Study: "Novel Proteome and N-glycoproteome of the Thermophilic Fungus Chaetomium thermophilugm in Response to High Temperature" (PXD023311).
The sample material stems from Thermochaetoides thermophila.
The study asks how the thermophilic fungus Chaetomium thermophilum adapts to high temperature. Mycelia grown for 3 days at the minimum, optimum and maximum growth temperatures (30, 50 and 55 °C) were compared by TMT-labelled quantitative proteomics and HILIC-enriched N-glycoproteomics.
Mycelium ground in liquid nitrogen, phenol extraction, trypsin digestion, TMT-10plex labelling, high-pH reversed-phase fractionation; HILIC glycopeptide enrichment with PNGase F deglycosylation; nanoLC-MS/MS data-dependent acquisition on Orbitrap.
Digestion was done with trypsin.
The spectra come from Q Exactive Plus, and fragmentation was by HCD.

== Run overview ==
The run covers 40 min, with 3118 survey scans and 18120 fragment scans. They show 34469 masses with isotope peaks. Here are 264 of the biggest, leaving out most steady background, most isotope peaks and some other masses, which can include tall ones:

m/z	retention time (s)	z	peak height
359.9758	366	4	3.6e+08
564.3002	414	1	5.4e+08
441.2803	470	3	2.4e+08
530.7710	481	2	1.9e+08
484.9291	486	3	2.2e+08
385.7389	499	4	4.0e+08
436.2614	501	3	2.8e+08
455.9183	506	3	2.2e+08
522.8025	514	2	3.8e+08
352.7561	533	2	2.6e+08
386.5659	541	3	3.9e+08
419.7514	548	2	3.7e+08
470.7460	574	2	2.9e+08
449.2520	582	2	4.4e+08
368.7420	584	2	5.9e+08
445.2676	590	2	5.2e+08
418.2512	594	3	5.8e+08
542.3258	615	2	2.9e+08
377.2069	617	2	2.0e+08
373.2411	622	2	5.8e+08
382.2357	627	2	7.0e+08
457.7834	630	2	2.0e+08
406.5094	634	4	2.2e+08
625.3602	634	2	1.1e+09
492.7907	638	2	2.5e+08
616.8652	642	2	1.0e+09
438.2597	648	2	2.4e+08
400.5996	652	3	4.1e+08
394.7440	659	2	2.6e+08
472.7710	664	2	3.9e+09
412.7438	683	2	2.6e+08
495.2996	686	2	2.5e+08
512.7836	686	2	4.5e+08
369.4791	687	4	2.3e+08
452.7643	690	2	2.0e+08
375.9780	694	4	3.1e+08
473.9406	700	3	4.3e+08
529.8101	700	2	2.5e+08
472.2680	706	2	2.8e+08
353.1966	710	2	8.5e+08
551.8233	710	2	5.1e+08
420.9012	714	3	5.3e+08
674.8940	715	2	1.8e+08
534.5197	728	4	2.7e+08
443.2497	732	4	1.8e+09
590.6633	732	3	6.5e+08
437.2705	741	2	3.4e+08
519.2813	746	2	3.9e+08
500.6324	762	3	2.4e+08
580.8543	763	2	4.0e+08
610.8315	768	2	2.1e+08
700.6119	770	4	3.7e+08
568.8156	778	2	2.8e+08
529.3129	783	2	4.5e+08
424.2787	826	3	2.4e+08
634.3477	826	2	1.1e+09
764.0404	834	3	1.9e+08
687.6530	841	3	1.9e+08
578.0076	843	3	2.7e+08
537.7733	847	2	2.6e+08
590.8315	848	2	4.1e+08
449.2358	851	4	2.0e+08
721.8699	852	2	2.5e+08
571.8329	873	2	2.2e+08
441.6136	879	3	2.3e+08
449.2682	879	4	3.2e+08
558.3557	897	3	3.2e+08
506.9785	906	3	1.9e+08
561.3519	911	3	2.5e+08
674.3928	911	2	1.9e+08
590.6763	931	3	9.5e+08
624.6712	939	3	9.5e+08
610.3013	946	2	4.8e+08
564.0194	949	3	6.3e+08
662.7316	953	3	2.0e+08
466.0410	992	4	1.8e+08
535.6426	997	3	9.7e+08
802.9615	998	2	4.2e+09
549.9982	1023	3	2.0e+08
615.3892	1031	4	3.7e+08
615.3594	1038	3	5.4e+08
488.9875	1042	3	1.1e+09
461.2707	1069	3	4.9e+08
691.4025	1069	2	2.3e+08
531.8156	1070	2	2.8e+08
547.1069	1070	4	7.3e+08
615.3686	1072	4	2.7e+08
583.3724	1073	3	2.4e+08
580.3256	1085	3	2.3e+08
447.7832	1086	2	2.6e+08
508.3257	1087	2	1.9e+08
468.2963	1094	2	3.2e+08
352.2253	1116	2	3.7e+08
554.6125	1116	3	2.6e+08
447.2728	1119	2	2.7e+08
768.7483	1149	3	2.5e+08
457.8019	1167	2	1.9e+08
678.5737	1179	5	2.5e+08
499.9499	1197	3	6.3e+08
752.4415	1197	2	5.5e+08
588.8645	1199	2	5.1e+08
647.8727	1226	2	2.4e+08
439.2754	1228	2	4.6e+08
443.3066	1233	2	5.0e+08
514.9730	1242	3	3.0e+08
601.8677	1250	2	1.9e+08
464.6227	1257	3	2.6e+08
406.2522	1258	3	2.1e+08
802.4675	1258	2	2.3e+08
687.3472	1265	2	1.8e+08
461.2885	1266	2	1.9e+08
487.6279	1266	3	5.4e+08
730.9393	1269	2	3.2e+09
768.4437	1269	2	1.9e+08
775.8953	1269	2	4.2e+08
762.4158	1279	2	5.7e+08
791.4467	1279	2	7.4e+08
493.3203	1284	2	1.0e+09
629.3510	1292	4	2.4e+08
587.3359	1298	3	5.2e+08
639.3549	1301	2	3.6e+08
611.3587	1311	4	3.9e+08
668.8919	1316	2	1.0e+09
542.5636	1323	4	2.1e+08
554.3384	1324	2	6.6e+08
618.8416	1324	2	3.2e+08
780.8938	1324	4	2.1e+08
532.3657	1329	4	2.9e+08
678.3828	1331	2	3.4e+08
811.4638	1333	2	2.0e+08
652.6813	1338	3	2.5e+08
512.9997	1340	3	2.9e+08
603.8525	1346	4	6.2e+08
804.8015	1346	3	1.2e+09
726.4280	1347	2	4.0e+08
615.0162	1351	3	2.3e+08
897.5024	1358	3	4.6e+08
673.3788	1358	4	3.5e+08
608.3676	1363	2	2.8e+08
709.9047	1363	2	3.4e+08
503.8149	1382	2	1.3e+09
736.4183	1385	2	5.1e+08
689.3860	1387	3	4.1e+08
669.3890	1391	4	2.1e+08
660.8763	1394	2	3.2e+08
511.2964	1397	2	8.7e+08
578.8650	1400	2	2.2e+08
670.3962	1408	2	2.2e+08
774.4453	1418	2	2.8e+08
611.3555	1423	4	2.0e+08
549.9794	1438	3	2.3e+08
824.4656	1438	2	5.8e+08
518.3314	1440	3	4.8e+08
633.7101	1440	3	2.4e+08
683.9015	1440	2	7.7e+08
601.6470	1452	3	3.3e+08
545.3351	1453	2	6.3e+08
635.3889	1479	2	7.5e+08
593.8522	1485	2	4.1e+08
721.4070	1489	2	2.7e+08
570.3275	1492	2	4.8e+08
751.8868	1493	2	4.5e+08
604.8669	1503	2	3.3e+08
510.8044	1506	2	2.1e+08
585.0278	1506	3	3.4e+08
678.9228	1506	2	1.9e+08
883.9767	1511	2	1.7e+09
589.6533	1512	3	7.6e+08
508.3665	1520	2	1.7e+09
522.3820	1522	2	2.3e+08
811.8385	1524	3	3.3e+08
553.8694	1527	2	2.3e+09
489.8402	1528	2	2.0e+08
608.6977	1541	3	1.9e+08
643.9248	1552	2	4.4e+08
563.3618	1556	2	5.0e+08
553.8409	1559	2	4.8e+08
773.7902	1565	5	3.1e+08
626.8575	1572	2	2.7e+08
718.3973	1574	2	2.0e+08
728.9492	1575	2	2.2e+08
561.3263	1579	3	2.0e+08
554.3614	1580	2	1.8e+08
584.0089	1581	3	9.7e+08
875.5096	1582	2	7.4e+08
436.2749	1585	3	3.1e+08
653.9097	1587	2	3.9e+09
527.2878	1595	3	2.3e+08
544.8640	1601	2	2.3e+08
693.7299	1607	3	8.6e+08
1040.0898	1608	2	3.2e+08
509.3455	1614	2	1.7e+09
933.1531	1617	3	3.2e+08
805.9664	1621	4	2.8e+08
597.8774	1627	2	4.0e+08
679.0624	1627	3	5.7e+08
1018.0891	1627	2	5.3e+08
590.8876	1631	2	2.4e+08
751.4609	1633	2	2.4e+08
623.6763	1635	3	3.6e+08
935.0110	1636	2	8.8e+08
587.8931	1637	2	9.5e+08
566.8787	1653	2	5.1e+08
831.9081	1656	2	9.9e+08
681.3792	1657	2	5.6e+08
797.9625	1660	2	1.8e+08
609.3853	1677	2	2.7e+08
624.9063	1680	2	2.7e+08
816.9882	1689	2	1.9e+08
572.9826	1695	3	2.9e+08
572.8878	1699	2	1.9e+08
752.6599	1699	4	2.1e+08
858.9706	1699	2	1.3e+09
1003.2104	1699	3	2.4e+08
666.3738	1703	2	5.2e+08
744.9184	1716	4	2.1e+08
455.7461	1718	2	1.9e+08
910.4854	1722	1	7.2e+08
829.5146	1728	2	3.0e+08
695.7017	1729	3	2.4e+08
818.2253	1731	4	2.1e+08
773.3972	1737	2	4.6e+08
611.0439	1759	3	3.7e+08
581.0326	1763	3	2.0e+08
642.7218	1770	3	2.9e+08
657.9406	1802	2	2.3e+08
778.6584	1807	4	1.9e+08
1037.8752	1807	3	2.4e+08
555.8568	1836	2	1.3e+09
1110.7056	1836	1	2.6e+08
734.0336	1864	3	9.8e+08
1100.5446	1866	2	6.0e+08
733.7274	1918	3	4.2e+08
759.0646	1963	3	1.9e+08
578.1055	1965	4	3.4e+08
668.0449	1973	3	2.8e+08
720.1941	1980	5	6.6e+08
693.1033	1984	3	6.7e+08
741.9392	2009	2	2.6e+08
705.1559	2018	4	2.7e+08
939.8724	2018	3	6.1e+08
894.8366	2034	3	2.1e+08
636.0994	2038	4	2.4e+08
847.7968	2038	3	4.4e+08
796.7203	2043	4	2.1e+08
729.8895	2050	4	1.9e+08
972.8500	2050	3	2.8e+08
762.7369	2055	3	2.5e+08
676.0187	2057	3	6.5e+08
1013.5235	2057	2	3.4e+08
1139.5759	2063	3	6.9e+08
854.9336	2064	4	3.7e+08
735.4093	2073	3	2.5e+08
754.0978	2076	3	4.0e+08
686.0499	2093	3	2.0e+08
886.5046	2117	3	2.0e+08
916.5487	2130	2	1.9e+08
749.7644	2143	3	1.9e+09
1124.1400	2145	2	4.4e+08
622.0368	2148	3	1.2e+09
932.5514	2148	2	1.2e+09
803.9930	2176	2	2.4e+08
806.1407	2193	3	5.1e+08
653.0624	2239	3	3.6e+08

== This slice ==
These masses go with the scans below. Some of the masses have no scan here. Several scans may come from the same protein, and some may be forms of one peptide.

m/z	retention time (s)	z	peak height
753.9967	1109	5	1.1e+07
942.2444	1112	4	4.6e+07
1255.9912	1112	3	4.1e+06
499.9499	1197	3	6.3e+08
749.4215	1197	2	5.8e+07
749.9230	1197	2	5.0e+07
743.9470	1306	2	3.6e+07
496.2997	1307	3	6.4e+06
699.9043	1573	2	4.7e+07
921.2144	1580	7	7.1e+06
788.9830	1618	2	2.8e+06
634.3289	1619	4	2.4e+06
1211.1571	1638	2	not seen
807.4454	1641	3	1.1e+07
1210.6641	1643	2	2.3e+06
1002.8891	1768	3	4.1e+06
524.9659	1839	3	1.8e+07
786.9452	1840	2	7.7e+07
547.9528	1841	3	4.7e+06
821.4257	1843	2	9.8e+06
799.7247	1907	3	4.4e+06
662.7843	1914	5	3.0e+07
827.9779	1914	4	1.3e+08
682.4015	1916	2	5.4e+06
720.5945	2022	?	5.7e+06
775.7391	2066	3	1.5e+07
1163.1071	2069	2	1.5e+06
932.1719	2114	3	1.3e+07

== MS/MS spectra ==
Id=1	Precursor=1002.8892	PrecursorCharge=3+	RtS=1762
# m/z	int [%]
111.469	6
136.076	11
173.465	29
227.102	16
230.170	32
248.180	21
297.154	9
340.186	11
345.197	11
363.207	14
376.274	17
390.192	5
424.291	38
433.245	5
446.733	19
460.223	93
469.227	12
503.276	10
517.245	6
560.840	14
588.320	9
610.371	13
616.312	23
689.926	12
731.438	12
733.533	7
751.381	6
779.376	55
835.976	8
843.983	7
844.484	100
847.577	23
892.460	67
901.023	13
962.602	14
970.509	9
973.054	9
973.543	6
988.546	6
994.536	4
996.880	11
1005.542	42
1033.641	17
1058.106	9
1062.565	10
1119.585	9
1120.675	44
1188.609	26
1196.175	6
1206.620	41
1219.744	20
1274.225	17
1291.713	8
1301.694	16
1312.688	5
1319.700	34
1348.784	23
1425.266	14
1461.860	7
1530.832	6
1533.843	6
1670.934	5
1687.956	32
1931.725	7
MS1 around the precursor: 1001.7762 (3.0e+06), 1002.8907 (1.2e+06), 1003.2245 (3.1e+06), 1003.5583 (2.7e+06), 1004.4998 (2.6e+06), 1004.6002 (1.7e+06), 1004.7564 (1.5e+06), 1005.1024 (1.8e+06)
Identified fragments:
844.484: y11^2
460.223: b2
892.460: b6
779.376: b5
1120.675: y6
1005.542: b7
1206.620: b10
424.291: y3^2
1319.700: b11
230.170: cleaved tag
1687.956: y11
1188.609: b10-H2O
616.312: b4
847.577: y3
1348.784: y8
1219.744: y7
376.274: y1
1274.225: y20^2
1033.641: y5
227.102: internal PE
1301.694: b11-H2O
560.840: y6^2
962.602: y4
610.371: y7^2
901.023: y12^2
731.438: y9^2
469.227: internal PEIE
996.880: prec-H2O^3
345.197: b1
136.076: imm Y
340.186: internal IPE
1062.565: b8
1058.106: y16^2
973.054: y14^2
1119.585: b9
588.320: a4
835.976: y11-NH3^2
1291.713: a11
733.533: y2
1461.860: y9
517.245: b3
1196.175: y18^2
751.381: a5
433.245: internal GVYL
1670.934: y11-NH3
Leading candidate: [+229.1629]-DN[+0.9840]GVYLIGGSIPEIEVSADNK[+229.1629]K[+229.1629]
Confidence: 0.99

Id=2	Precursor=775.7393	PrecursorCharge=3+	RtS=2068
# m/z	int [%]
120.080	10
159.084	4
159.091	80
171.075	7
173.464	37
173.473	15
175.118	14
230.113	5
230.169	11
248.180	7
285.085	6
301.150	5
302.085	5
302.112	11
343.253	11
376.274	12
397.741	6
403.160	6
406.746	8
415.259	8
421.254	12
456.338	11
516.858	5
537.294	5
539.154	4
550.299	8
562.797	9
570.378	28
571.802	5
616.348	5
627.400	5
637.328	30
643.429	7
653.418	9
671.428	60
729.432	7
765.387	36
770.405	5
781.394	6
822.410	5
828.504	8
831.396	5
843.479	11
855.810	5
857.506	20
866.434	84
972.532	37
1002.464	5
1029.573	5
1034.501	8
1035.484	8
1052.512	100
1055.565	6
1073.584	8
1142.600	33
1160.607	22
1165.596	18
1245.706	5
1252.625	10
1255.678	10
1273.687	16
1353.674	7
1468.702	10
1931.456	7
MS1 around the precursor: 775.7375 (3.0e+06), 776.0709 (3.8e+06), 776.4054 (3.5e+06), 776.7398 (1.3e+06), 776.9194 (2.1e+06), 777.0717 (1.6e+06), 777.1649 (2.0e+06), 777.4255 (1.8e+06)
Identified fragments:
1052.512: y8
866.434: y7
159.091: imm W
671.428: b4
972.532: b6
765.387: y6
1142.600: b8-H2O
637.328: y5
570.378: b3
1160.607: b8
857.506: b5
1165.596: y9
1273.687: b9
175.118: y1
421.254: y3
456.338: b2
343.253: b1
302.112: internal WD
230.169: cleaved tag
1255.678: b9-H2O
1252.625: y10
120.080: imm F
1468.702: y12
653.418: b4-H2O
1034.501: y8-H2O
1073.584: b7
550.299: y4
1035.484: y8-NH3
643.429: a4
1353.674: y11
1055.565: b7-H2O
403.160: internal TWD
1245.706: a9
230.113: internal TQ
Leading candidate: [+229.1629]-ILNTWDTSLWTQSEFVR
Confidence: 0.99

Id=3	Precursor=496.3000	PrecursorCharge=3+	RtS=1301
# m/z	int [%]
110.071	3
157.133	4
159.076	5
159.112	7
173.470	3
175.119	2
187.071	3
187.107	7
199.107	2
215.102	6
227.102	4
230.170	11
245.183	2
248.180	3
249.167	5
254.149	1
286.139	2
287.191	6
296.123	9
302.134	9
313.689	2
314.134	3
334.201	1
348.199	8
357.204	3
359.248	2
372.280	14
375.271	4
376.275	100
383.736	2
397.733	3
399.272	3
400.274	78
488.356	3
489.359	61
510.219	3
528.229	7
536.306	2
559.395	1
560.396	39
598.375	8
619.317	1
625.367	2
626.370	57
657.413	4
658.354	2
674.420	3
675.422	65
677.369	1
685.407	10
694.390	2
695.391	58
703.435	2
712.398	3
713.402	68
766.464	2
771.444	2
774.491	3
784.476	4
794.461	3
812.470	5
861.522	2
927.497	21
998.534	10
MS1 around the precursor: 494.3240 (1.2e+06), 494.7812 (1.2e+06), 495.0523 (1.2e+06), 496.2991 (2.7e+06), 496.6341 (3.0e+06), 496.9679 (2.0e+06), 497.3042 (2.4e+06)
Identified fragments:
376.275: y1
400.274: b2
713.402: b5
675.422: y4
489.359: y2
695.391: b5-H2O
626.370: b4
560.396: y3
927.497: b7
372.280: a2
230.170: cleaved tag
685.407: a5
998.534: b8
296.123: internal PES-H2O
302.134: internal SVD
598.375: a4
159.112: internal SV-CO
528.229: internal PESVD
187.107: internal SV
215.102: internal VD
287.191: b1
159.076: internal DA-CO
812.470: b6
784.476: a6
657.413: y4-H2O
227.102: internal PE
187.071: internal DA
314.134: internal PES
774.491: y5
794.461: b6-H2O
245.183: y2^2
861.522: y6
286.139: internal VDA
199.107: internal PE-CO
359.248: y1-NH3
Leading candidate: [+229.1629]-GIPESVDAIK[+229.1629]
Confidence: 0.99

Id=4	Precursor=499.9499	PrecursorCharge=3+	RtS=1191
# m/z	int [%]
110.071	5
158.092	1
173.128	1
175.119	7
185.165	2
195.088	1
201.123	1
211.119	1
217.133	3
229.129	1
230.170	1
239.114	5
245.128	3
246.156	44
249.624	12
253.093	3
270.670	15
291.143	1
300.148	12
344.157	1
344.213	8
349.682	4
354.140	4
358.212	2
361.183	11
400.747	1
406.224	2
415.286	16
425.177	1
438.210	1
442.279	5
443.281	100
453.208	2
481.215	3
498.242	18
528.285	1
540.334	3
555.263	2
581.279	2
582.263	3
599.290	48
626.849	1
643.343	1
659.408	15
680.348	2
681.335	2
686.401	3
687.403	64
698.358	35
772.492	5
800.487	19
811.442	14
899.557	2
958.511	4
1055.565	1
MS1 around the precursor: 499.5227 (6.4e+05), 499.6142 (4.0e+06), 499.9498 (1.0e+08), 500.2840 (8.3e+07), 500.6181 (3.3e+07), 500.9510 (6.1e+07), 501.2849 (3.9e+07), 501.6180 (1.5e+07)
Identified fragments:
443.281: b3
687.403: b5
599.290: y5
246.156: y2
698.358: y6
800.487: b6
498.242: y4
415.286: a3
659.408: a5
811.442: y7
249.624: y4^2
300.148: y5^2
361.183: y3
344.213: b2
175.119: y1
772.492: a6
110.071: imm H
239.114: internal TH
354.140: internal THD
349.682: y6^2
958.511: y8
540.334: b4
253.093: internal HD
217.133: internal PF-CO
245.128: internal PF
582.263: y5-NH3
481.215: y4-NH3
899.557: b7
680.348: y6-H2O
681.335: y6-NH3
358.212: internal PFL
406.224: y7^2
581.279: y5-H2O
453.208: internal VTHD
626.849: b10^2
229.129: y2-NH3
425.177: internal THDA
291.143: y5-H2O^2
201.123: internal VT
158.092: y1-NH3
344.157: y3-NH3
1055.565: y9
528.285: y9^2
230.170: cleaved tag
211.119: internal TH-CO
173.128: internal VT-CO
Leading candidate: [+229.1629]-GGVPFLVTHDAR
Confidence: 0.99

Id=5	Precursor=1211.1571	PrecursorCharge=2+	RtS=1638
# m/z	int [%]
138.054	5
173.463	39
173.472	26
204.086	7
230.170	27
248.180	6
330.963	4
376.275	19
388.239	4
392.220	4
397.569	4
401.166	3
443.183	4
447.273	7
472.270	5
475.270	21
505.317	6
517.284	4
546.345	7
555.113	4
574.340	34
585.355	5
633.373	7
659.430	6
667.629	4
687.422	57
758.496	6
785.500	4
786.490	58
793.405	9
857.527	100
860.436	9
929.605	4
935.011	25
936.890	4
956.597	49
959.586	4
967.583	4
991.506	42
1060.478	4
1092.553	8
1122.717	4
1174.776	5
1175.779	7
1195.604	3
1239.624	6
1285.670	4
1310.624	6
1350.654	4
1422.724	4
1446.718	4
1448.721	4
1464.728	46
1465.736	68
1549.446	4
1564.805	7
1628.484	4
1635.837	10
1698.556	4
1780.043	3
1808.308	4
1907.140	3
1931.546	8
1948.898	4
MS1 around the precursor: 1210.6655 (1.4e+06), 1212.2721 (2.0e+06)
Identified fragments:
857.527: b7
1465.736: y11 13C
786.490: b6
687.422: b5
956.597: b8
1464.728: y11
991.506: y6
574.340: b4
230.170: cleaved tag
475.270: b3
376.275: y1
793.405: y4
1092.553: y7
633.373: y3
546.345: a4
447.273: a3
659.430: a5
505.317: y2
1239.624: y8
758.496: a6
388.239: b2
1350.654: y10-NH3
1446.718: y11-H2O
Leading candidate: [+229.1629]-GTSVLVAVPGAFTPTC[+57.0215]QEK[+229.1629] with an M+1 precursor
Confidence: 0.65

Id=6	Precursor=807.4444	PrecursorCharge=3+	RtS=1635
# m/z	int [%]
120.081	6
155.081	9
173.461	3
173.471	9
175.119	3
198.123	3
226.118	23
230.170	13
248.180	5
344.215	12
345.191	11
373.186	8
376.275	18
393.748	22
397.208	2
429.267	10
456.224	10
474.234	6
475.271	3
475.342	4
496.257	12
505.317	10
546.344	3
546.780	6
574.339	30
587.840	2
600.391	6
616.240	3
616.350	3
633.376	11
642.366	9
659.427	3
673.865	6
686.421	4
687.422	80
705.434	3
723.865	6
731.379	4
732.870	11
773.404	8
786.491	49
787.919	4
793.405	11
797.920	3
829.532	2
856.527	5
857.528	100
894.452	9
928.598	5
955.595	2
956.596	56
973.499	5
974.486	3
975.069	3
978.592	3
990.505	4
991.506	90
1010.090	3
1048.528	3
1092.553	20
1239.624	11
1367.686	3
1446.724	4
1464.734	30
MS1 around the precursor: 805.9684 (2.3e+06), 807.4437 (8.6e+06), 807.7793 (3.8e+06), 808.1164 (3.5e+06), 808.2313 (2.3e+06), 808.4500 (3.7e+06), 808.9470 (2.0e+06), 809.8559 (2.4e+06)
Identified fragments:
857.528: b7
991.506: y6
687.422: b5
956.596: b8
786.491: b6
574.339: b4
1464.734: y11
226.118: internal PGA
1092.553: y7
376.275: y1
230.170: cleaved tag
496.257: y6^2
732.870: y11^2
793.405: y4
1239.624: y8
633.376: y3
505.317: y2
155.081: internal PG
894.452: y5
373.186: internal PGAF
773.404: y12-H2O^2
120.081: imm F
723.865: y11-H2O^2
546.780: y7^2
474.234: internal PGAFT
928.598: a8
973.499: y6-H2O
1446.724: y11-H2O
546.344: a4
1367.686: y10
475.271: b3
616.350: y3-NH3
616.240: internal PTC[+57.0215]QE
974.486: y6-NH3
659.427: a5
829.532: a7
397.208: y4^2
Leading candidate: [+229.1629]-GTSVLVAVPGAFTPTC[+57.0215]QEK[+229.1629]
Confidence: 0.99

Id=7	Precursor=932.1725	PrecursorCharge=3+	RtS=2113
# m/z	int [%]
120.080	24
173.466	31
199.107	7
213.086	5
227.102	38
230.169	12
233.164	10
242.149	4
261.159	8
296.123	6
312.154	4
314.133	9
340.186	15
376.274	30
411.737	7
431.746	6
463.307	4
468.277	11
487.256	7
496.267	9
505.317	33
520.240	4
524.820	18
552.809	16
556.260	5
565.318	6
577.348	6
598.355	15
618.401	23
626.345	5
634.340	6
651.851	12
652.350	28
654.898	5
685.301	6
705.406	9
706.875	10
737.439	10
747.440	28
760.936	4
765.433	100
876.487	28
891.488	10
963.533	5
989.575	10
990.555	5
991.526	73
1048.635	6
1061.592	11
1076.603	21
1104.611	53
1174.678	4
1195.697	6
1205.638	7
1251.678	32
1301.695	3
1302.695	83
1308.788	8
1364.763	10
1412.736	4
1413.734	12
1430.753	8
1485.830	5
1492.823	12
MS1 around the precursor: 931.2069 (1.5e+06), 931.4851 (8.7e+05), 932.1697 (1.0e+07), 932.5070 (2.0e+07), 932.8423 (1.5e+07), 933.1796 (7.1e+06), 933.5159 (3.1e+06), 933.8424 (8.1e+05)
Identified fragments:
765.433: b5
1302.695: y9
991.526: b7
1104.611: b8
227.102: internal PE
505.317: y2
1251.678: b9
376.274: y1
876.487: y5
652.350: b4
747.440: y4
120.080: imm F
618.401: y3
1076.603: y7
340.186: internal LPE
651.851: y9^2
230.169: cleaved tag
1492.823: b11
1413.734: y10-NH3
706.875: y10-H2O^2
233.164: internal LF-CO
1364.763: b10
737.439: a5
989.575: y6
314.133: internal PES
1430.753: y10
261.159: internal LF
1205.638: y8
199.107: internal PE-CO
487.256: internal PELF
685.301: internal PESLEE
634.340: b4-H2O
565.318: b3
296.123: internal PES-H2O
556.260: internal PESLE
963.533: a7
1412.736: y10-H2O
242.149: internal IQ
Leading candidate: [+229.1629]-TFSSLPELFIQPESLEEIEK[+229.1629]
Confidence: 0.99

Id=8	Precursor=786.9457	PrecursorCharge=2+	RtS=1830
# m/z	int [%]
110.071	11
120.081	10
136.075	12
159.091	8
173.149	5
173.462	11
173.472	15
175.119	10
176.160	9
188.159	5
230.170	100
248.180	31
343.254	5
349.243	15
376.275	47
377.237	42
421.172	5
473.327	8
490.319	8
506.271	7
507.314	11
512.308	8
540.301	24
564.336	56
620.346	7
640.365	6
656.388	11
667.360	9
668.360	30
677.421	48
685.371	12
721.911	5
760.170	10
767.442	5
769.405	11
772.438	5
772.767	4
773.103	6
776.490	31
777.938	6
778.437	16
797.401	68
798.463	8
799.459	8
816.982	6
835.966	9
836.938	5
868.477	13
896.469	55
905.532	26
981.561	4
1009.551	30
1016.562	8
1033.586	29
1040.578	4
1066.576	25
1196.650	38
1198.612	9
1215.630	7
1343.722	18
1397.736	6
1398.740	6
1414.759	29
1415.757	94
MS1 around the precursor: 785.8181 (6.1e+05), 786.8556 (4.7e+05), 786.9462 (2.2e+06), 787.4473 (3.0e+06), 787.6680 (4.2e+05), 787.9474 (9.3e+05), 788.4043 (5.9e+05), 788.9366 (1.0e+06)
Identified fragments:
230.170: cleaved tag
797.401: b4
564.336: y3
896.469: b5
677.421: y4
376.275: y1
377.237: b1
1196.650: y8
776.490: y5
668.360: b3
1009.551: b6
1033.586: y7
905.532: y6
1066.576: b7
540.301: b2
778.437: prec-NH3^2
349.243: a1
868.477: a5
136.075: imm Y
507.314: y2
769.405: a4
120.081: imm F
512.308: a2
1016.562: y7-NH3
777.938: prec-H2O^2
640.365: a3
421.172: internal YQE
981.561: a6
Leading candidate: [+229.1629]-FYQEVLGMK[+229.1629]
Confidence: 0.99

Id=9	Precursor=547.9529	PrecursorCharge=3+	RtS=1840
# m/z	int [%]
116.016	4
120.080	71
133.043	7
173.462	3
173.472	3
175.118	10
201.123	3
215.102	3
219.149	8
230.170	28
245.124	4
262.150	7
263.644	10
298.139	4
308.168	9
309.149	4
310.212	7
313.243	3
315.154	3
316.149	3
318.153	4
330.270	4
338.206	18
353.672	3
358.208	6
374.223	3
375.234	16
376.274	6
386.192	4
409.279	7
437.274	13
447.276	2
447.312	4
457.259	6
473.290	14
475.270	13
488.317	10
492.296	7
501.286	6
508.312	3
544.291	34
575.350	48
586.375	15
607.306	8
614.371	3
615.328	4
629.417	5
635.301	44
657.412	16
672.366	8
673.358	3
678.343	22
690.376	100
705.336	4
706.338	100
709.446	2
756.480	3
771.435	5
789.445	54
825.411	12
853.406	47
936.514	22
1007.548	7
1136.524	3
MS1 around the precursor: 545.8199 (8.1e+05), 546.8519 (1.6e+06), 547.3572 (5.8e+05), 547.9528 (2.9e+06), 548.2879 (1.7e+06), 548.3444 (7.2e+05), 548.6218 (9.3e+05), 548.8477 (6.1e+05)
Identified fragments:
706.338: b5
690.376: y6
120.080: imm F
789.445: y7
575.350: y5
853.406: b6
635.301: b4
230.170: cleaved tag
936.514: y8
678.343: a5
375.234: y3
475.270: b3
825.411: a6
175.118: y1
488.317: y4
607.306: a4
672.366: y6-H2O
262.150: y2
133.043: imm C(cam)
1007.548: y9
358.208: y3-NH3
457.259: b3-H2O
771.435: y7-H2O
245.124: y2-NH3
298.139: internal DSI-H2O
316.149: internal DSI
215.102: internal VD
374.223: b2
1136.524: b9-H2O
201.123: internal SI
447.276: a3
Leading candidate: [+229.1629]-GSTC[+57.0215]AFVDSILSR
Confidence: 0.99

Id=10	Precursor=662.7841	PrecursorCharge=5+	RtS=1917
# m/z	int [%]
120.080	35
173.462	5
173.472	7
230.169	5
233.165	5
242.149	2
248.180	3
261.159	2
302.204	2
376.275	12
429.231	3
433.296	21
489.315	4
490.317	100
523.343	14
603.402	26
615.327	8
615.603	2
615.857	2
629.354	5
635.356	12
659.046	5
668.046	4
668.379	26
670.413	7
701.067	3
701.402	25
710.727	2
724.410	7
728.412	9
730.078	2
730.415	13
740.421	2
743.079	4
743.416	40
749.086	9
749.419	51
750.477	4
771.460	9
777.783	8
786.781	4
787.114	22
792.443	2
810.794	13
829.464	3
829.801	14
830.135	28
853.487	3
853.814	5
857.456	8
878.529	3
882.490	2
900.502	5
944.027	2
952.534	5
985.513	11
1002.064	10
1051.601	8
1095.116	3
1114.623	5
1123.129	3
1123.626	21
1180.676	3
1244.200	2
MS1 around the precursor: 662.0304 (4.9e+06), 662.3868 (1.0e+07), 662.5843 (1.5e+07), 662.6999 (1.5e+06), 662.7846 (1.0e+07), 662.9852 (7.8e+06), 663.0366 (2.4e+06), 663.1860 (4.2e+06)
Identified fragments:
490.317: y3
749.419: b15^3
120.080: imm F
830.135: b18^3 13C
668.379: b12^3
603.402: y4
701.402: b13^3
787.114: b16^3
433.296: y2
1123.626: b15^2
829.801: b18^3
730.415: b14^3
810.794: b17^3
376.275: y1
635.356: b11^3
1002.064: b12^2
1051.601: b13^2
900.502: b10-NH3^2
853.814: b19^3 13C
1114.623: b15-H2O^2
952.534: b11^2
230.169: cleaved tag
233.165: internal FL-CO
750.477: y5
1095.116: b14^2
878.529: y7
853.487: b19^3
302.204: y4^2
1244.200: b18^2
261.159: internal FL
242.149: internal GLA
Leading candidate: [+229.1629]-EK[+229.1629]EEEK[+229.1629]PSATSVVSGLAGAFLGGK[+229.1629] with an M+2 precursor
Confidence: 0.99

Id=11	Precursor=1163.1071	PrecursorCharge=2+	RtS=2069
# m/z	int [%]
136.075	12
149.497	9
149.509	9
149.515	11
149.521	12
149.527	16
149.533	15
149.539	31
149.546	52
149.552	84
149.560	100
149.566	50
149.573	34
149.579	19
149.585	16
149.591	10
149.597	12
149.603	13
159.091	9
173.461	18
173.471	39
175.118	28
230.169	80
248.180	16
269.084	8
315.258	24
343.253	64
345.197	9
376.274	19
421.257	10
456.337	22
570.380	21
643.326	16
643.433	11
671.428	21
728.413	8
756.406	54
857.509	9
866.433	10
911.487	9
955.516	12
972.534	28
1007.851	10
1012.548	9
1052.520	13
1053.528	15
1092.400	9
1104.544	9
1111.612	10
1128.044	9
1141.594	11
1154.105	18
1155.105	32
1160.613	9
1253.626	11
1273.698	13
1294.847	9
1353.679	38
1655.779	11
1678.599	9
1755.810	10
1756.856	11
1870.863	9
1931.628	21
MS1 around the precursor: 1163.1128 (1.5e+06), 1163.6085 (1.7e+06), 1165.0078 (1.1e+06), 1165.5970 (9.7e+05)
The same neutral mass as scan 2, in a different charge state and at about the same time. Recurring here: that scan's b6, b8, b9, y1, y3, y7, y8 and y11.
Identified fragments:
230.169: cleaved tag
343.253: b1
1353.679: y11
972.534: b6
175.118: y1
315.258: a1
456.337: b2
671.428: b4
570.380: b3
1154.105: prec-H2O^2
1053.528: y8 13C
1273.698: b9
1052.520: y8
955.516: b6-NH3
643.433: a4
866.433: y7
421.257: y3
1160.613: b8
857.509: b5
159.091: imm W
Leading candidate: [+229.1629]-ILNTWDTSLWTQSEFVR
Confidence: 0.99

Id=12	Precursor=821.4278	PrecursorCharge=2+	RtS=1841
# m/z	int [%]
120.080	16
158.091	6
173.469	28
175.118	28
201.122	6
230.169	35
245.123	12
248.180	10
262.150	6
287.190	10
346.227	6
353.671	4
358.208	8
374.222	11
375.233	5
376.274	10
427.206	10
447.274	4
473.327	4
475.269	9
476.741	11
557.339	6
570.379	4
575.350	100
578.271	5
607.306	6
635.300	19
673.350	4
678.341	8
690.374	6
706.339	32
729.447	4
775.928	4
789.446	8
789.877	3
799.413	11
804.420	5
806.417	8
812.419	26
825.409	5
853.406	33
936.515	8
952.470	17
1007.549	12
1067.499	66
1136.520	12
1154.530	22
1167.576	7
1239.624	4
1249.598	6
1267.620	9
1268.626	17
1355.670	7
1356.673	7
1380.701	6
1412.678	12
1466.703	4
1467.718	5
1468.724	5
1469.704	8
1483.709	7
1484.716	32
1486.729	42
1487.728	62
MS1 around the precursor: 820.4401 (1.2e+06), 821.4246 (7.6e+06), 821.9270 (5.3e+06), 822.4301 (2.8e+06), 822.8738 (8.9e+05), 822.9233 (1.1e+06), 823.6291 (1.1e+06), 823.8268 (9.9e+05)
Same neutral mass as scan 9, at another charge and at about the same time. The peaks in common include scan 9's y1, y2, y3, y5, y6, y7, y8 and y9.
Identified fragments:
575.350: y5
1067.499: b8
230.169: cleaved tag
853.406: b6
706.339: b5
175.118: y1
812.419: prec-H2O^2
1154.530: b9
635.300: b4
1268.626: y11
952.470: b7
120.080: imm F
245.123: y2-NH3
1136.520: b9-H2O
1007.549: y9
374.222: b2
287.190: b1
1267.620: b10
475.269: b3
678.341: y12^2
358.208: y3-NH3
936.515: y8
789.446: y7
1356.673: y12 13C
1167.576: y10
1355.670: y12
262.150: y2
690.374: y6
1380.701: b11
346.227: a2
201.122: internal SI
557.339: y5-H2O
1249.598: b10-H2O
158.091: y1-NH3
607.306: a4
825.409: a6
1468.724: b12 13C
375.233: y3
1467.718: b12
1239.624: a10
673.350: y6-NH3
447.274: a3
Leading candidate: [+229.1629]-GSTC[+57.0215]AFVDSILSR
Confidence: 0.99

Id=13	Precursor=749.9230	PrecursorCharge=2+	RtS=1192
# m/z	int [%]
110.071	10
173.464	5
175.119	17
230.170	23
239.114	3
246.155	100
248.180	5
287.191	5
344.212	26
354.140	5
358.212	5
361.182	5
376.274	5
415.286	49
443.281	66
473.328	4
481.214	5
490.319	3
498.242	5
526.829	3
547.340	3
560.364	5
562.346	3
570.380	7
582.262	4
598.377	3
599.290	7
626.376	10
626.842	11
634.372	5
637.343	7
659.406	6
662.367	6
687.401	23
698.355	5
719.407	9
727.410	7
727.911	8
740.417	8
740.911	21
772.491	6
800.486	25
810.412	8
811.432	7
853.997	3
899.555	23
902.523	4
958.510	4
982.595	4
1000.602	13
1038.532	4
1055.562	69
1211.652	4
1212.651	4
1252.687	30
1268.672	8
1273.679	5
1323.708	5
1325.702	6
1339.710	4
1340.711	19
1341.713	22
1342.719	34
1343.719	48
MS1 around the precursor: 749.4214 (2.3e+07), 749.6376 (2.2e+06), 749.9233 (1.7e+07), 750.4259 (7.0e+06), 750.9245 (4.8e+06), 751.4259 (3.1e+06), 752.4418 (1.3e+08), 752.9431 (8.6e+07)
Identified fragments:
246.155: y2
1055.562: y9
443.281: b3
415.286: a3
1252.687: b10
344.212: b2
800.486: b6
230.170: cleaved tag
899.555: b7
687.401: b5
740.911: prec-NH3^2
175.119: y1
1000.602: b8
626.842: b10^2
110.071: imm H
740.417: prec-H2O^2
599.290: y5
772.491: a6
662.367: b11^2
659.406: a5
358.212: internal PFL
698.355: y6
498.242: y4
361.182: y3
481.214: y4-NH3
287.191: b1
354.140: internal THD
958.510: y8
982.595: b8-H2O
1038.532: y9-NH3
582.262: y5-NH3
1212.651: y11 13C
1211.652: y11
239.114: internal TH
Leading candidate: [+229.1629]-GGVPFLVTHDAR with an M+1 precursor
Confidence: 0.99

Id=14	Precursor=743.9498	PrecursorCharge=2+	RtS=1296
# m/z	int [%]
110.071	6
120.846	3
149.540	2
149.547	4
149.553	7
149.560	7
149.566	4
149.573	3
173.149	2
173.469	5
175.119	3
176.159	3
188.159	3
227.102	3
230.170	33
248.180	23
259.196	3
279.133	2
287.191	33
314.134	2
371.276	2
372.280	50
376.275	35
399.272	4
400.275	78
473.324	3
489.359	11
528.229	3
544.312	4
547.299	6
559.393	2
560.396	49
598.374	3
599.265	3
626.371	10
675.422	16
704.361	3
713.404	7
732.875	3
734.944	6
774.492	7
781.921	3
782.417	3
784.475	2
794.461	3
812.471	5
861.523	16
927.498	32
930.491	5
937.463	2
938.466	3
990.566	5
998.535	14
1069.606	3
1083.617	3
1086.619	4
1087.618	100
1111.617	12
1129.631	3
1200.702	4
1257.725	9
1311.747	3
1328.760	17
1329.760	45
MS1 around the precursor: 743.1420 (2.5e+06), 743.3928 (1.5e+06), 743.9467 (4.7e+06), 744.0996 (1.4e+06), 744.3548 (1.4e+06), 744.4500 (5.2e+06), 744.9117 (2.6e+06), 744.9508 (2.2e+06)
The same neutral mass as scan 3, in a different charge state and at about the same time. Recurring here: that scan's b7, b8, y1, y2, y3, y4, y5 and y6.
Identified fragments:
1087.618: y8
400.275: b2
372.280: a2
560.396: y3
376.275: y1
287.191: b1
230.170: cleaved tag
927.498: b7
675.422: y4
861.523: y6
998.535: b8
1111.617: b9
489.359: y2
626.371: b4
713.404: b5
774.492: y5
734.944: prec-H2O^2
990.566: y7
812.471: b6
544.312: y8^2
1200.702: y9
1069.606: y8-H2O
227.102: internal PE
599.265: internal PESVDA
528.229: internal PESVD
1083.617: a9
794.461: b6-H2O
259.196: a1
598.374: a4
784.475: a6
314.134: internal PES
Leading candidate: [+229.1629]-GIPESVDAIK[+229.1629]
Confidence: 0.99

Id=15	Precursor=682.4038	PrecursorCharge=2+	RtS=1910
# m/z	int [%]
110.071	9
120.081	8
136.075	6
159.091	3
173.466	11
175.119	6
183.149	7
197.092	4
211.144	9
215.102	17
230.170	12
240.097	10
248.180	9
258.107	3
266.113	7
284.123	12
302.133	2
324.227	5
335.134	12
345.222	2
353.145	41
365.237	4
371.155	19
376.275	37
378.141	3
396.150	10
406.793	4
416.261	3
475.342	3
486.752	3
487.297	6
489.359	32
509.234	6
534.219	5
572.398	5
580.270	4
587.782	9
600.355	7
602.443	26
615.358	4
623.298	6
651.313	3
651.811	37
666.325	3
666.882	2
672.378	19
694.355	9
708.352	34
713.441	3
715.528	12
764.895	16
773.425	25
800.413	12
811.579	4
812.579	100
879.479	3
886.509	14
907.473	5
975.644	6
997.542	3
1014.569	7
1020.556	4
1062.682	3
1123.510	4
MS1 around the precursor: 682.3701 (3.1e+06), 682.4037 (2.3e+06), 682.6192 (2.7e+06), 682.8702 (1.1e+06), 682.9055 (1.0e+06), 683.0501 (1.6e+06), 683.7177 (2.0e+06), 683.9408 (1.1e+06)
Identified fragments:
812.579: y5
376.275: y1
489.359: y2
602.443: y3
371.155: b4-H2O
215.102: b2
284.123: b3-H2O
230.170: cleaved tag
715.528: y4
136.075: imm Y
975.644: y6
324.227: internal PLL
534.219: b5-H2O
406.793: y5^2
197.092: b2-H2O
1062.682: y7
302.133: b3
Leading candidate: [+42.0106]-ATSSYPLLLK[+229.1629]
Confidence: 0.99

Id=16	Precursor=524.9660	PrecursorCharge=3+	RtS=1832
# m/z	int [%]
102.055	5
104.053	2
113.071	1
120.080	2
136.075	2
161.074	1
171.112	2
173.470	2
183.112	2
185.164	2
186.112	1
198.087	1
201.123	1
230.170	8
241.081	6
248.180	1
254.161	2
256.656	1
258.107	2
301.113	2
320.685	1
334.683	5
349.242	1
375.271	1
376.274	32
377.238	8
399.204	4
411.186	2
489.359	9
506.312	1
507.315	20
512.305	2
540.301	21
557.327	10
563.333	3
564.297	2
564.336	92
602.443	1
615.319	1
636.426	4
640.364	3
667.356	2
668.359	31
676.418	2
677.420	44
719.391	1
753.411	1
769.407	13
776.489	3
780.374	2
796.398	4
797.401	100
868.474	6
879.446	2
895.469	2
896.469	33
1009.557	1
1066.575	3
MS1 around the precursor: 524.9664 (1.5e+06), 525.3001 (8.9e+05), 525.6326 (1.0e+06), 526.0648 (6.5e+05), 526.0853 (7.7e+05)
The same neutral mass as scan 8, in a different charge state and at about the same time. Shared peaks include that scan's b5, b6, b7, y1, y2, y3, y4 and y5.
Identified fragments:
797.401: b4
564.336: y3
677.420: y4
896.469: b5
376.274: y1
668.359: b3
540.301: b2
507.315: y2
769.407: a4
377.238: b1
230.170: cleaved tag
868.474: a5
102.055: imm E
776.489: y5
640.364: a3
1066.575: b7
104.053: imm M
512.305: a2
254.161: y2^2
171.112: internal LG
780.374: b4-NH3
120.080: imm F
136.075: imm Y
258.107: internal QE
879.446: b5-NH3
1009.557: b6
349.242: a1
Leading candidate: [+229.1629]-FYQEVLGMK[+229.1629]
Confidence: 0.99

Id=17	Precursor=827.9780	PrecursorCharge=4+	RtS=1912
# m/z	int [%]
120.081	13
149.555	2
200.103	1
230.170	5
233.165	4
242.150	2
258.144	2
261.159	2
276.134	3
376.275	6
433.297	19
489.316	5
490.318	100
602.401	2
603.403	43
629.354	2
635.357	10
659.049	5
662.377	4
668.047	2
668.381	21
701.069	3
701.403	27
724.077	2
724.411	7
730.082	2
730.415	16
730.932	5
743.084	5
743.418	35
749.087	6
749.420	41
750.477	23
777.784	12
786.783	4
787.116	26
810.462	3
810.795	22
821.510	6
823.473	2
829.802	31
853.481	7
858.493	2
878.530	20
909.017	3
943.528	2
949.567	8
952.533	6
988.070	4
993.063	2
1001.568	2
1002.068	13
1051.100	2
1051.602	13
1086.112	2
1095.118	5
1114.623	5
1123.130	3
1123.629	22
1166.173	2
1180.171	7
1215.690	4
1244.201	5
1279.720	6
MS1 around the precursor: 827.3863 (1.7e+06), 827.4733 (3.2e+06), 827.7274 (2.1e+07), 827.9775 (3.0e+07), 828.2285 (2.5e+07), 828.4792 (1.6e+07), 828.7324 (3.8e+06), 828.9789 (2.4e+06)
Identified fragments:
490.318: y3
603.403: y4
749.420: b15^3
829.802: b18^3
701.403: b13^3
787.116: b16^3
750.477: y5
810.795: b17^3
1123.629: b15^2
668.381: b12^3
878.530: y7
433.297: y2
730.415: b14^3
120.081: imm F
1051.602: b13^2
1002.068: b12^2
635.357: b11^3
949.567: y8
853.481: b19^3
1180.171: b16^2
952.533: b11^2
821.510: y6
1279.720: b19^2
376.275: y1
230.170: cleaved tag
1114.623: b15-H2O^2
1095.118: b14^2
1244.201: b18^2
730.932: b6^2
1215.690: b17^2
233.165: internal FL-CO
276.134: internal GAF
909.017: b10^2
993.063: b12-H2O^2
858.493: b9^2
823.473: prec-NH3^4
1086.112: b14-H2O^2
943.528: b11-H2O^2
242.150: internal GLA
261.159: internal FL
258.144: internal SGL
200.103: internal AGA
Leading candidate: [+229.1629]-EK[+229.1629]EEEK[+229.1629]PSATSVVSGLAGAFLGGK[+229.1629] with an M+1 precursor
Confidence: 0.99

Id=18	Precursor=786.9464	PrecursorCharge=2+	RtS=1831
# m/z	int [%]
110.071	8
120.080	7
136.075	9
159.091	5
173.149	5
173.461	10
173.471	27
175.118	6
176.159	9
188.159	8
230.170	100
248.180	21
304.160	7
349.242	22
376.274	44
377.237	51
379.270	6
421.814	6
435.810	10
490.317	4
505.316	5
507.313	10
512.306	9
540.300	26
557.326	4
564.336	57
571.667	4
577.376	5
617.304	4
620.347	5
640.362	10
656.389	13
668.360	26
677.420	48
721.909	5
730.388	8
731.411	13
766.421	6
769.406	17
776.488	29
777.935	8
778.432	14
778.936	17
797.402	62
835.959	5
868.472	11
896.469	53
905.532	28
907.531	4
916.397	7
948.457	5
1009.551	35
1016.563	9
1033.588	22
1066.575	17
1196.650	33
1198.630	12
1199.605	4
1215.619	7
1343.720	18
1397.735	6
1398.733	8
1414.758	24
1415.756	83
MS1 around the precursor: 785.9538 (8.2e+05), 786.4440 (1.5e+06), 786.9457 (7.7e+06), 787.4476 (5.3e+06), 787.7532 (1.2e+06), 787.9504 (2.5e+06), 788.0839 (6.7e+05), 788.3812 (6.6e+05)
Same precursor as scan 8 and at about the same time. Recurring here: scan 8's y1, y2, y3, y4, y5, y6, y7 and y8.
Identified fragments:
230.170: cleaved tag
797.402: b4
564.336: y3
896.469: b5
377.237: b1
677.420: y4
376.274: y1
1009.551: b6
1196.650: y8
776.488: y5
905.532: y6
540.300: b2
668.360: b3
349.242: a1
1033.588: y7
778.936: prec-NH3^2 13C
1066.575: b7
769.406: a4
778.432: prec-NH3^2
868.472: a5
640.362: a3
507.313: y2
1016.563: y7-NH3
136.075: imm Y
512.306: a2
777.935: prec-H2O^2
120.080: imm F
Leading candidate: [+229.1629]-FYQEVLGMK[+229.1629]
Confidence: 0.99

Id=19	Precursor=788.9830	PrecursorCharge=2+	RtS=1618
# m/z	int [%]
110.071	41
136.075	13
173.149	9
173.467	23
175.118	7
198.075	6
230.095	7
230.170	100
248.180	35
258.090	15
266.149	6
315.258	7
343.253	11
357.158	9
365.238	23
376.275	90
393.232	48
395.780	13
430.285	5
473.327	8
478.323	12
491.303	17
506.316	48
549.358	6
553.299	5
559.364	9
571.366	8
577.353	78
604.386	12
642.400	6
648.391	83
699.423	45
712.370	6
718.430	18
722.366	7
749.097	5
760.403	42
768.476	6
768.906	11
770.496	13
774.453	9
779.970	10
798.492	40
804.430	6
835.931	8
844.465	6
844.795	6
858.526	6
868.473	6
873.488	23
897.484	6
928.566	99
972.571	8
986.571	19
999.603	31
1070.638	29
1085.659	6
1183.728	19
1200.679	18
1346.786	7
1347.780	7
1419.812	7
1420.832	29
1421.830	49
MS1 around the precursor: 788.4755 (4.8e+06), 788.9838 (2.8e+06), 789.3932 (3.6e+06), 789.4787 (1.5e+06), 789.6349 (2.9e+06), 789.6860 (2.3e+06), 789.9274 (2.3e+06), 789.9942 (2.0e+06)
Identified fragments:
230.170: cleaved tag
928.566: y6
376.275: y1
648.391: b4
577.353: b3
506.316: b2
393.232: b1
999.603: y7
1070.638: y8
365.238: a1
1183.728: y9
718.430: y4
1200.679: b9
491.303: y2
136.075: imm Y
604.386: y3
478.323: a2
779.970: prec-NH3^2
972.571: b7
1085.659: b8
549.358: a3
858.526: b6
553.299: internal PLNLD
Leading candidate: [+229.1629]-YLAAPLNLDK[+229.1629] with an M+1 precursor
Confidence: 0.99

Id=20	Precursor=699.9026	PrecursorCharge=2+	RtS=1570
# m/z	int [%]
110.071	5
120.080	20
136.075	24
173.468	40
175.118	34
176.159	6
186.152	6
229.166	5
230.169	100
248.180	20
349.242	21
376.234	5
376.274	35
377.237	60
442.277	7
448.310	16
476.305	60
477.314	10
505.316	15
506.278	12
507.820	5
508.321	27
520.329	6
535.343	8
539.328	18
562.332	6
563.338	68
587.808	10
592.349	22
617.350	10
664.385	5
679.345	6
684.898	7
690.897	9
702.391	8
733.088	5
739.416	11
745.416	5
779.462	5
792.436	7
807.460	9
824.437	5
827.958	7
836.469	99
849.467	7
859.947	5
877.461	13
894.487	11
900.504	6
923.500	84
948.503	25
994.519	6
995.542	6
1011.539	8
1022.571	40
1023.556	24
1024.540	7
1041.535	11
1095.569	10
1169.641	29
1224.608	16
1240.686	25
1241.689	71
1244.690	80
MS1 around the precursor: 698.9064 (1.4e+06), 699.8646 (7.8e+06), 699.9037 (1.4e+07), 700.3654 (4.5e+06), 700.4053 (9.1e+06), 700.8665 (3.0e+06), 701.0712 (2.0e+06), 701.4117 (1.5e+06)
Identified fragments:
230.169: cleaved tag
836.469: y5
923.500: y6
563.338: b3
377.237: b1
476.305: b2
1022.571: y7
376.274: y1
592.349: y3
349.242: a1
120.080: imm F
448.310: a2
505.316: y2
894.487: b6
739.416: y4
807.460: b5
690.897: prec-H2O^2
535.343: a3
779.462: a5
Leading candidate: [+229.1629]-FVSPFSEK[+229.1629]
Confidence: 0.99

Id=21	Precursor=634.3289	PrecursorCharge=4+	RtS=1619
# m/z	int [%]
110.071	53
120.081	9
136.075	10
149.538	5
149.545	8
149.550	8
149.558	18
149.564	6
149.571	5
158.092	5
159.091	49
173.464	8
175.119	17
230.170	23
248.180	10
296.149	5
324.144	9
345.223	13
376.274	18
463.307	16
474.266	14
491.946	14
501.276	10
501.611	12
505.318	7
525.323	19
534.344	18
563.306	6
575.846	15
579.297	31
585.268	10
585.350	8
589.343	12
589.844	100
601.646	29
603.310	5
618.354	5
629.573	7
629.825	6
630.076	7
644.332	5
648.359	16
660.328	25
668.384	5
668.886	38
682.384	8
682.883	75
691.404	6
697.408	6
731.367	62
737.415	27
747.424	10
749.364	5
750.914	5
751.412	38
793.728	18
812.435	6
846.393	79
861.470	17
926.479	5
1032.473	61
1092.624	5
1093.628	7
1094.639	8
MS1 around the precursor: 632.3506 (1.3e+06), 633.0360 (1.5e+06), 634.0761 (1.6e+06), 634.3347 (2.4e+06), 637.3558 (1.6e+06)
Identified fragments:
589.844: b6^2
846.393: y8
682.883: b7^2
731.367: y7
1032.473: y9
110.071: imm H
159.091: imm W
751.412: b8^2
579.297: b3
601.646: b10^3
660.328: y6
230.170: cleaved tag
525.323: b5^2
175.119: y1
474.266: y4
345.223: y3
501.611: b8^3 13C
501.276: b8^3
585.268: y10^2
324.144: internal WH
120.081: imm F
630.076: prec-NH3^4 13C
629.573: prec-H2O^4
563.306: b9^3
629.825: prec-NH3^4
296.149: internal WH-CO
644.332: b12^3
603.310: y5
749.364: b15^3
158.092: y1-NH3
Leading candidate: [+229.1629]-FSDLK[+229.1629]EWHWDAGEEGIR with an M+1 precursor
Confidence: 0.99

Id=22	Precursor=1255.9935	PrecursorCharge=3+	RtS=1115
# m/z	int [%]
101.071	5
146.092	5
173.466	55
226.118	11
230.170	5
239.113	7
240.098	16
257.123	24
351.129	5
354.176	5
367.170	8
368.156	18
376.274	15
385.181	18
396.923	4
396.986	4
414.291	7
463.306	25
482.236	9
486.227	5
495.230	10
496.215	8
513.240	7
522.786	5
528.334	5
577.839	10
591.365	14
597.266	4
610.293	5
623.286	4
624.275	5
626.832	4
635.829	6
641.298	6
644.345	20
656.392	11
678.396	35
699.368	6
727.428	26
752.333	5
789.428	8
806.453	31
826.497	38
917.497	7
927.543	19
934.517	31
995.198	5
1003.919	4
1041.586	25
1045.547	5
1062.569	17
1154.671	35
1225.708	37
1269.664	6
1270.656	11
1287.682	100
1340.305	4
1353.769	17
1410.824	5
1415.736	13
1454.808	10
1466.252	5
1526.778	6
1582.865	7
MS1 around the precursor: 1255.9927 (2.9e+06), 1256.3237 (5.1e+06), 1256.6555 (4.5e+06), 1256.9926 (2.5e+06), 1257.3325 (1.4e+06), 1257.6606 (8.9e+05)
Identified fragments:
1287.682: y9
826.497: b6
1225.708: b10
1154.671: b9
678.396: y4
806.453: y5
934.517: y6
727.428: b5
463.306: y2
1041.586: b8
257.123: internal QQ
644.345: y9^2
927.543: b7
385.181: internal QQQ
1353.769: b11
1062.569: y7
376.274: y1
591.365: y3
1415.736: y10
1270.656: y9-NH3
656.392: b4
226.118: internal QP
1454.808: b12
482.236: internal QQQP
789.428: y5-NH3
414.291: b2
513.240: internal QQQQ
1582.865: b13
635.829: y9-NH3^2
1269.664: y9-H2O
1526.778: y11-NH3
699.368: y10-H2O^2
101.071: imm Q
486.227: internal QTQQ
230.170: cleaved tag
1045.547: y7-NH3
522.786: y7-H2O^2
528.334: b3
354.176: internal QQP
610.293: internal PQQQQ
Leading candidate: [+229.1629]-LANQAVTNLAQTQQQQQQQQPQQQQSQSK[+229.1629]
Confidence: 0.99

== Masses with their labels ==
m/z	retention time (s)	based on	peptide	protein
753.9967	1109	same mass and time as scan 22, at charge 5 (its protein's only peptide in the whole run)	[+229.1629]-LANQAVTNLAQTQQQQQQQQPQQQQSQSK[+229.1629]	Uncharacterized protein (G0S6P1) (rests on one peptide)
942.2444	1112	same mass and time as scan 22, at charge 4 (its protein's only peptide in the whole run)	[+229.1629]-LANQAVTNLAQTQQQQQQQQPQQQQSQSK[+229.1629]	Uncharacterized protein (G0S6P1) (rests on one peptide)
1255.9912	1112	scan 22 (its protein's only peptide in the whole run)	[+229.1629]-LANQAVTNLAQTQQQQQQQQPQQQQSQSK[+229.1629]	Uncharacterized protein (G0S6P1) (rests on one peptide)
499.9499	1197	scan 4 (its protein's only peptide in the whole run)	[+229.1629]-GGVPFLVTHDAR	40S ribosomal protein S4 (G0S1A6) (rests on one peptide)
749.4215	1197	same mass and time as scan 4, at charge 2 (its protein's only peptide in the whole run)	[+229.1629]-GGVPFLVTHDAR	40S ribosomal protein S4 (G0S1A6) (rests on one peptide)
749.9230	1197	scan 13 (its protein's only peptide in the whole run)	[+229.1629]-GGVPFLVTHDAR with an M+1 precursor	40S ribosomal protein S4 (G0S1A6) (rests on one peptide)
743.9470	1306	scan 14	[+229.1629]-GIPESVDAIK[+229.1629]	Lactoylglutathione lyase (G0SAR3)
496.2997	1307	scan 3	[+229.1629]-GIPESVDAIK[+229.1629]	Lactoylglutathione lyase (G0SAR3)
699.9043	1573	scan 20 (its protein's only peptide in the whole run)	[+229.1629]-FVSPFSEK[+229.1629]	Carboxylic ester hydrolase (G0RZB1) (rests on one peptide)
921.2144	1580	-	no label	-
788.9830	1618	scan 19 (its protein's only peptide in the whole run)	[+229.1629]-YLAAPLNLDK[+229.1629] with an M+1 precursor	Reverse transcriptase domain-containing protein (G0S062) (rests on one peptide)
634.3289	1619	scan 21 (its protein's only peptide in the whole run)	[+229.1629]-FSDLK[+229.1629]EWHWDAGEEGIR with an M+1 precursor	Reverse transcriptase domain-containing protein (G0S062) (rests on one peptide)
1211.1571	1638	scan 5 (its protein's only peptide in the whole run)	[+229.1629]-GTSVLVAVPGAFTPTC[+57.0215]QEK[+229.1629] with an M+1 precursor (uncertain)	AHP1, if the peptide is right (rests on one peptide)
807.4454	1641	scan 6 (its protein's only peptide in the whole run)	[+229.1629]-GTSVLVAVPGAFTPTC[+57.0215]QEK[+229.1629]	AHP1 (rests on one peptide)
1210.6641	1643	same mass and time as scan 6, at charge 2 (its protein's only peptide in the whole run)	[+229.1629]-GTSVLVAVPGAFTPTC[+57.0215]QEK[+229.1629]	AHP1 (rests on one peptide)
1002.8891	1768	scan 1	[+229.1629]-DN[+0.9840]GVYLIGGSIPEIEVSADNK[+229.1629]K[+229.1629]	Hydrolase-like protein (G0SE61)
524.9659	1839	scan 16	[+229.1629]-FYQEVLGMK[+229.1629]	Lactoylglutathione lyase (G0SAR3)
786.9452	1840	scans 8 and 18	[+229.1629]-FYQEVLGMK[+229.1629]	Lactoylglutathione lyase (G0SAR3)
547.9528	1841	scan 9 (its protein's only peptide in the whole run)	[+229.1629]-GSTC[+57.0215]AFVDSILSR	Folylpolyglutamate synthase (G0SHY7) (rests on one peptide)
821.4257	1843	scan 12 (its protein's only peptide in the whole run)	[+229.1629]-GSTC[+57.0215]AFVDSILSR	Folylpolyglutamate synthase (G0SHY7) (rests on one peptide)
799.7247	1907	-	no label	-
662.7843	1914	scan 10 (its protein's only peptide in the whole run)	[+229.1629]-EK[+229.1629]EEEK[+229.1629]PSATSVVSGLAGAFLGGK[+229.1629] with an M+2 precursor	Uncharacterized protein (G0S6P1) (rests on one peptide)
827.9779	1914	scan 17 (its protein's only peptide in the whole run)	[+229.1629]-EK[+229.1629]EEEK[+229.1629]PSATSVVSGLAGAFLGGK[+229.1629] with an M+1 precursor	Uncharacterized protein (G0S6P1) (rests on one peptide)
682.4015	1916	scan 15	[+42.0106]-ATSSYPLLLK[+229.1629]	Hydrolase-like protein (G0SE61)
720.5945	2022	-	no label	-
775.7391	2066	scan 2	[+229.1629]-ILNTWDTSLWTQSEFVR	D-arabinono-1,4-lactone oxidase (G0S1N8)
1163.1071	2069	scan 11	[+229.1629]-ILNTWDTSLWTQSEFVR	D-arabinono-1,4-lactone oxidase (G0S1N8)
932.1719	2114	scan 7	[+229.1629]-TFSSLPELFIQPESLEEIEK[+229.1629]	D-arabinono-1,4-lactone oxidase (G0S1N8)

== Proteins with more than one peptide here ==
- Scans 1 and 15: 2 peptides of Hydrolase-like protein (CTHT_0062560, G0SE61, Chaetomium thermophilum). These scans cover residues 2-11 and 93-114 of its 305 residues.
- Scans 2, 7 and 11: 2 peptides of D-arabinono-1,4-lactone oxidase (CTHT_0014270, G0S1N8, Chaetomium thermophilum). These scans cover residues 41-60 and 227-243 of its 543 residues.
- Scans 3, 8, 14, 16 and 18: 2 peptides of Lactoylglutathione lyase (CTHT_0043200, G0SAR3, Chaetomium thermophilum). These scans cover residues 187-195 and 219-228 of its 325 residues.
- Scans 10, 17 and 22: 2 peptides of Uncharacterized protein (CTHT_0035080, G0S6P1, Chaetomium thermophilum). These scans cover residues 7-35 and 111-134 of its 135 residues.
- Scans 19 and 21: 2 peptides of Reverse transcriptase domain-containing protein (CTHT_0008870, G0S062, Chaetomium thermophilum). These scans cover residues 261-277 and 487-496 of its 914 residues.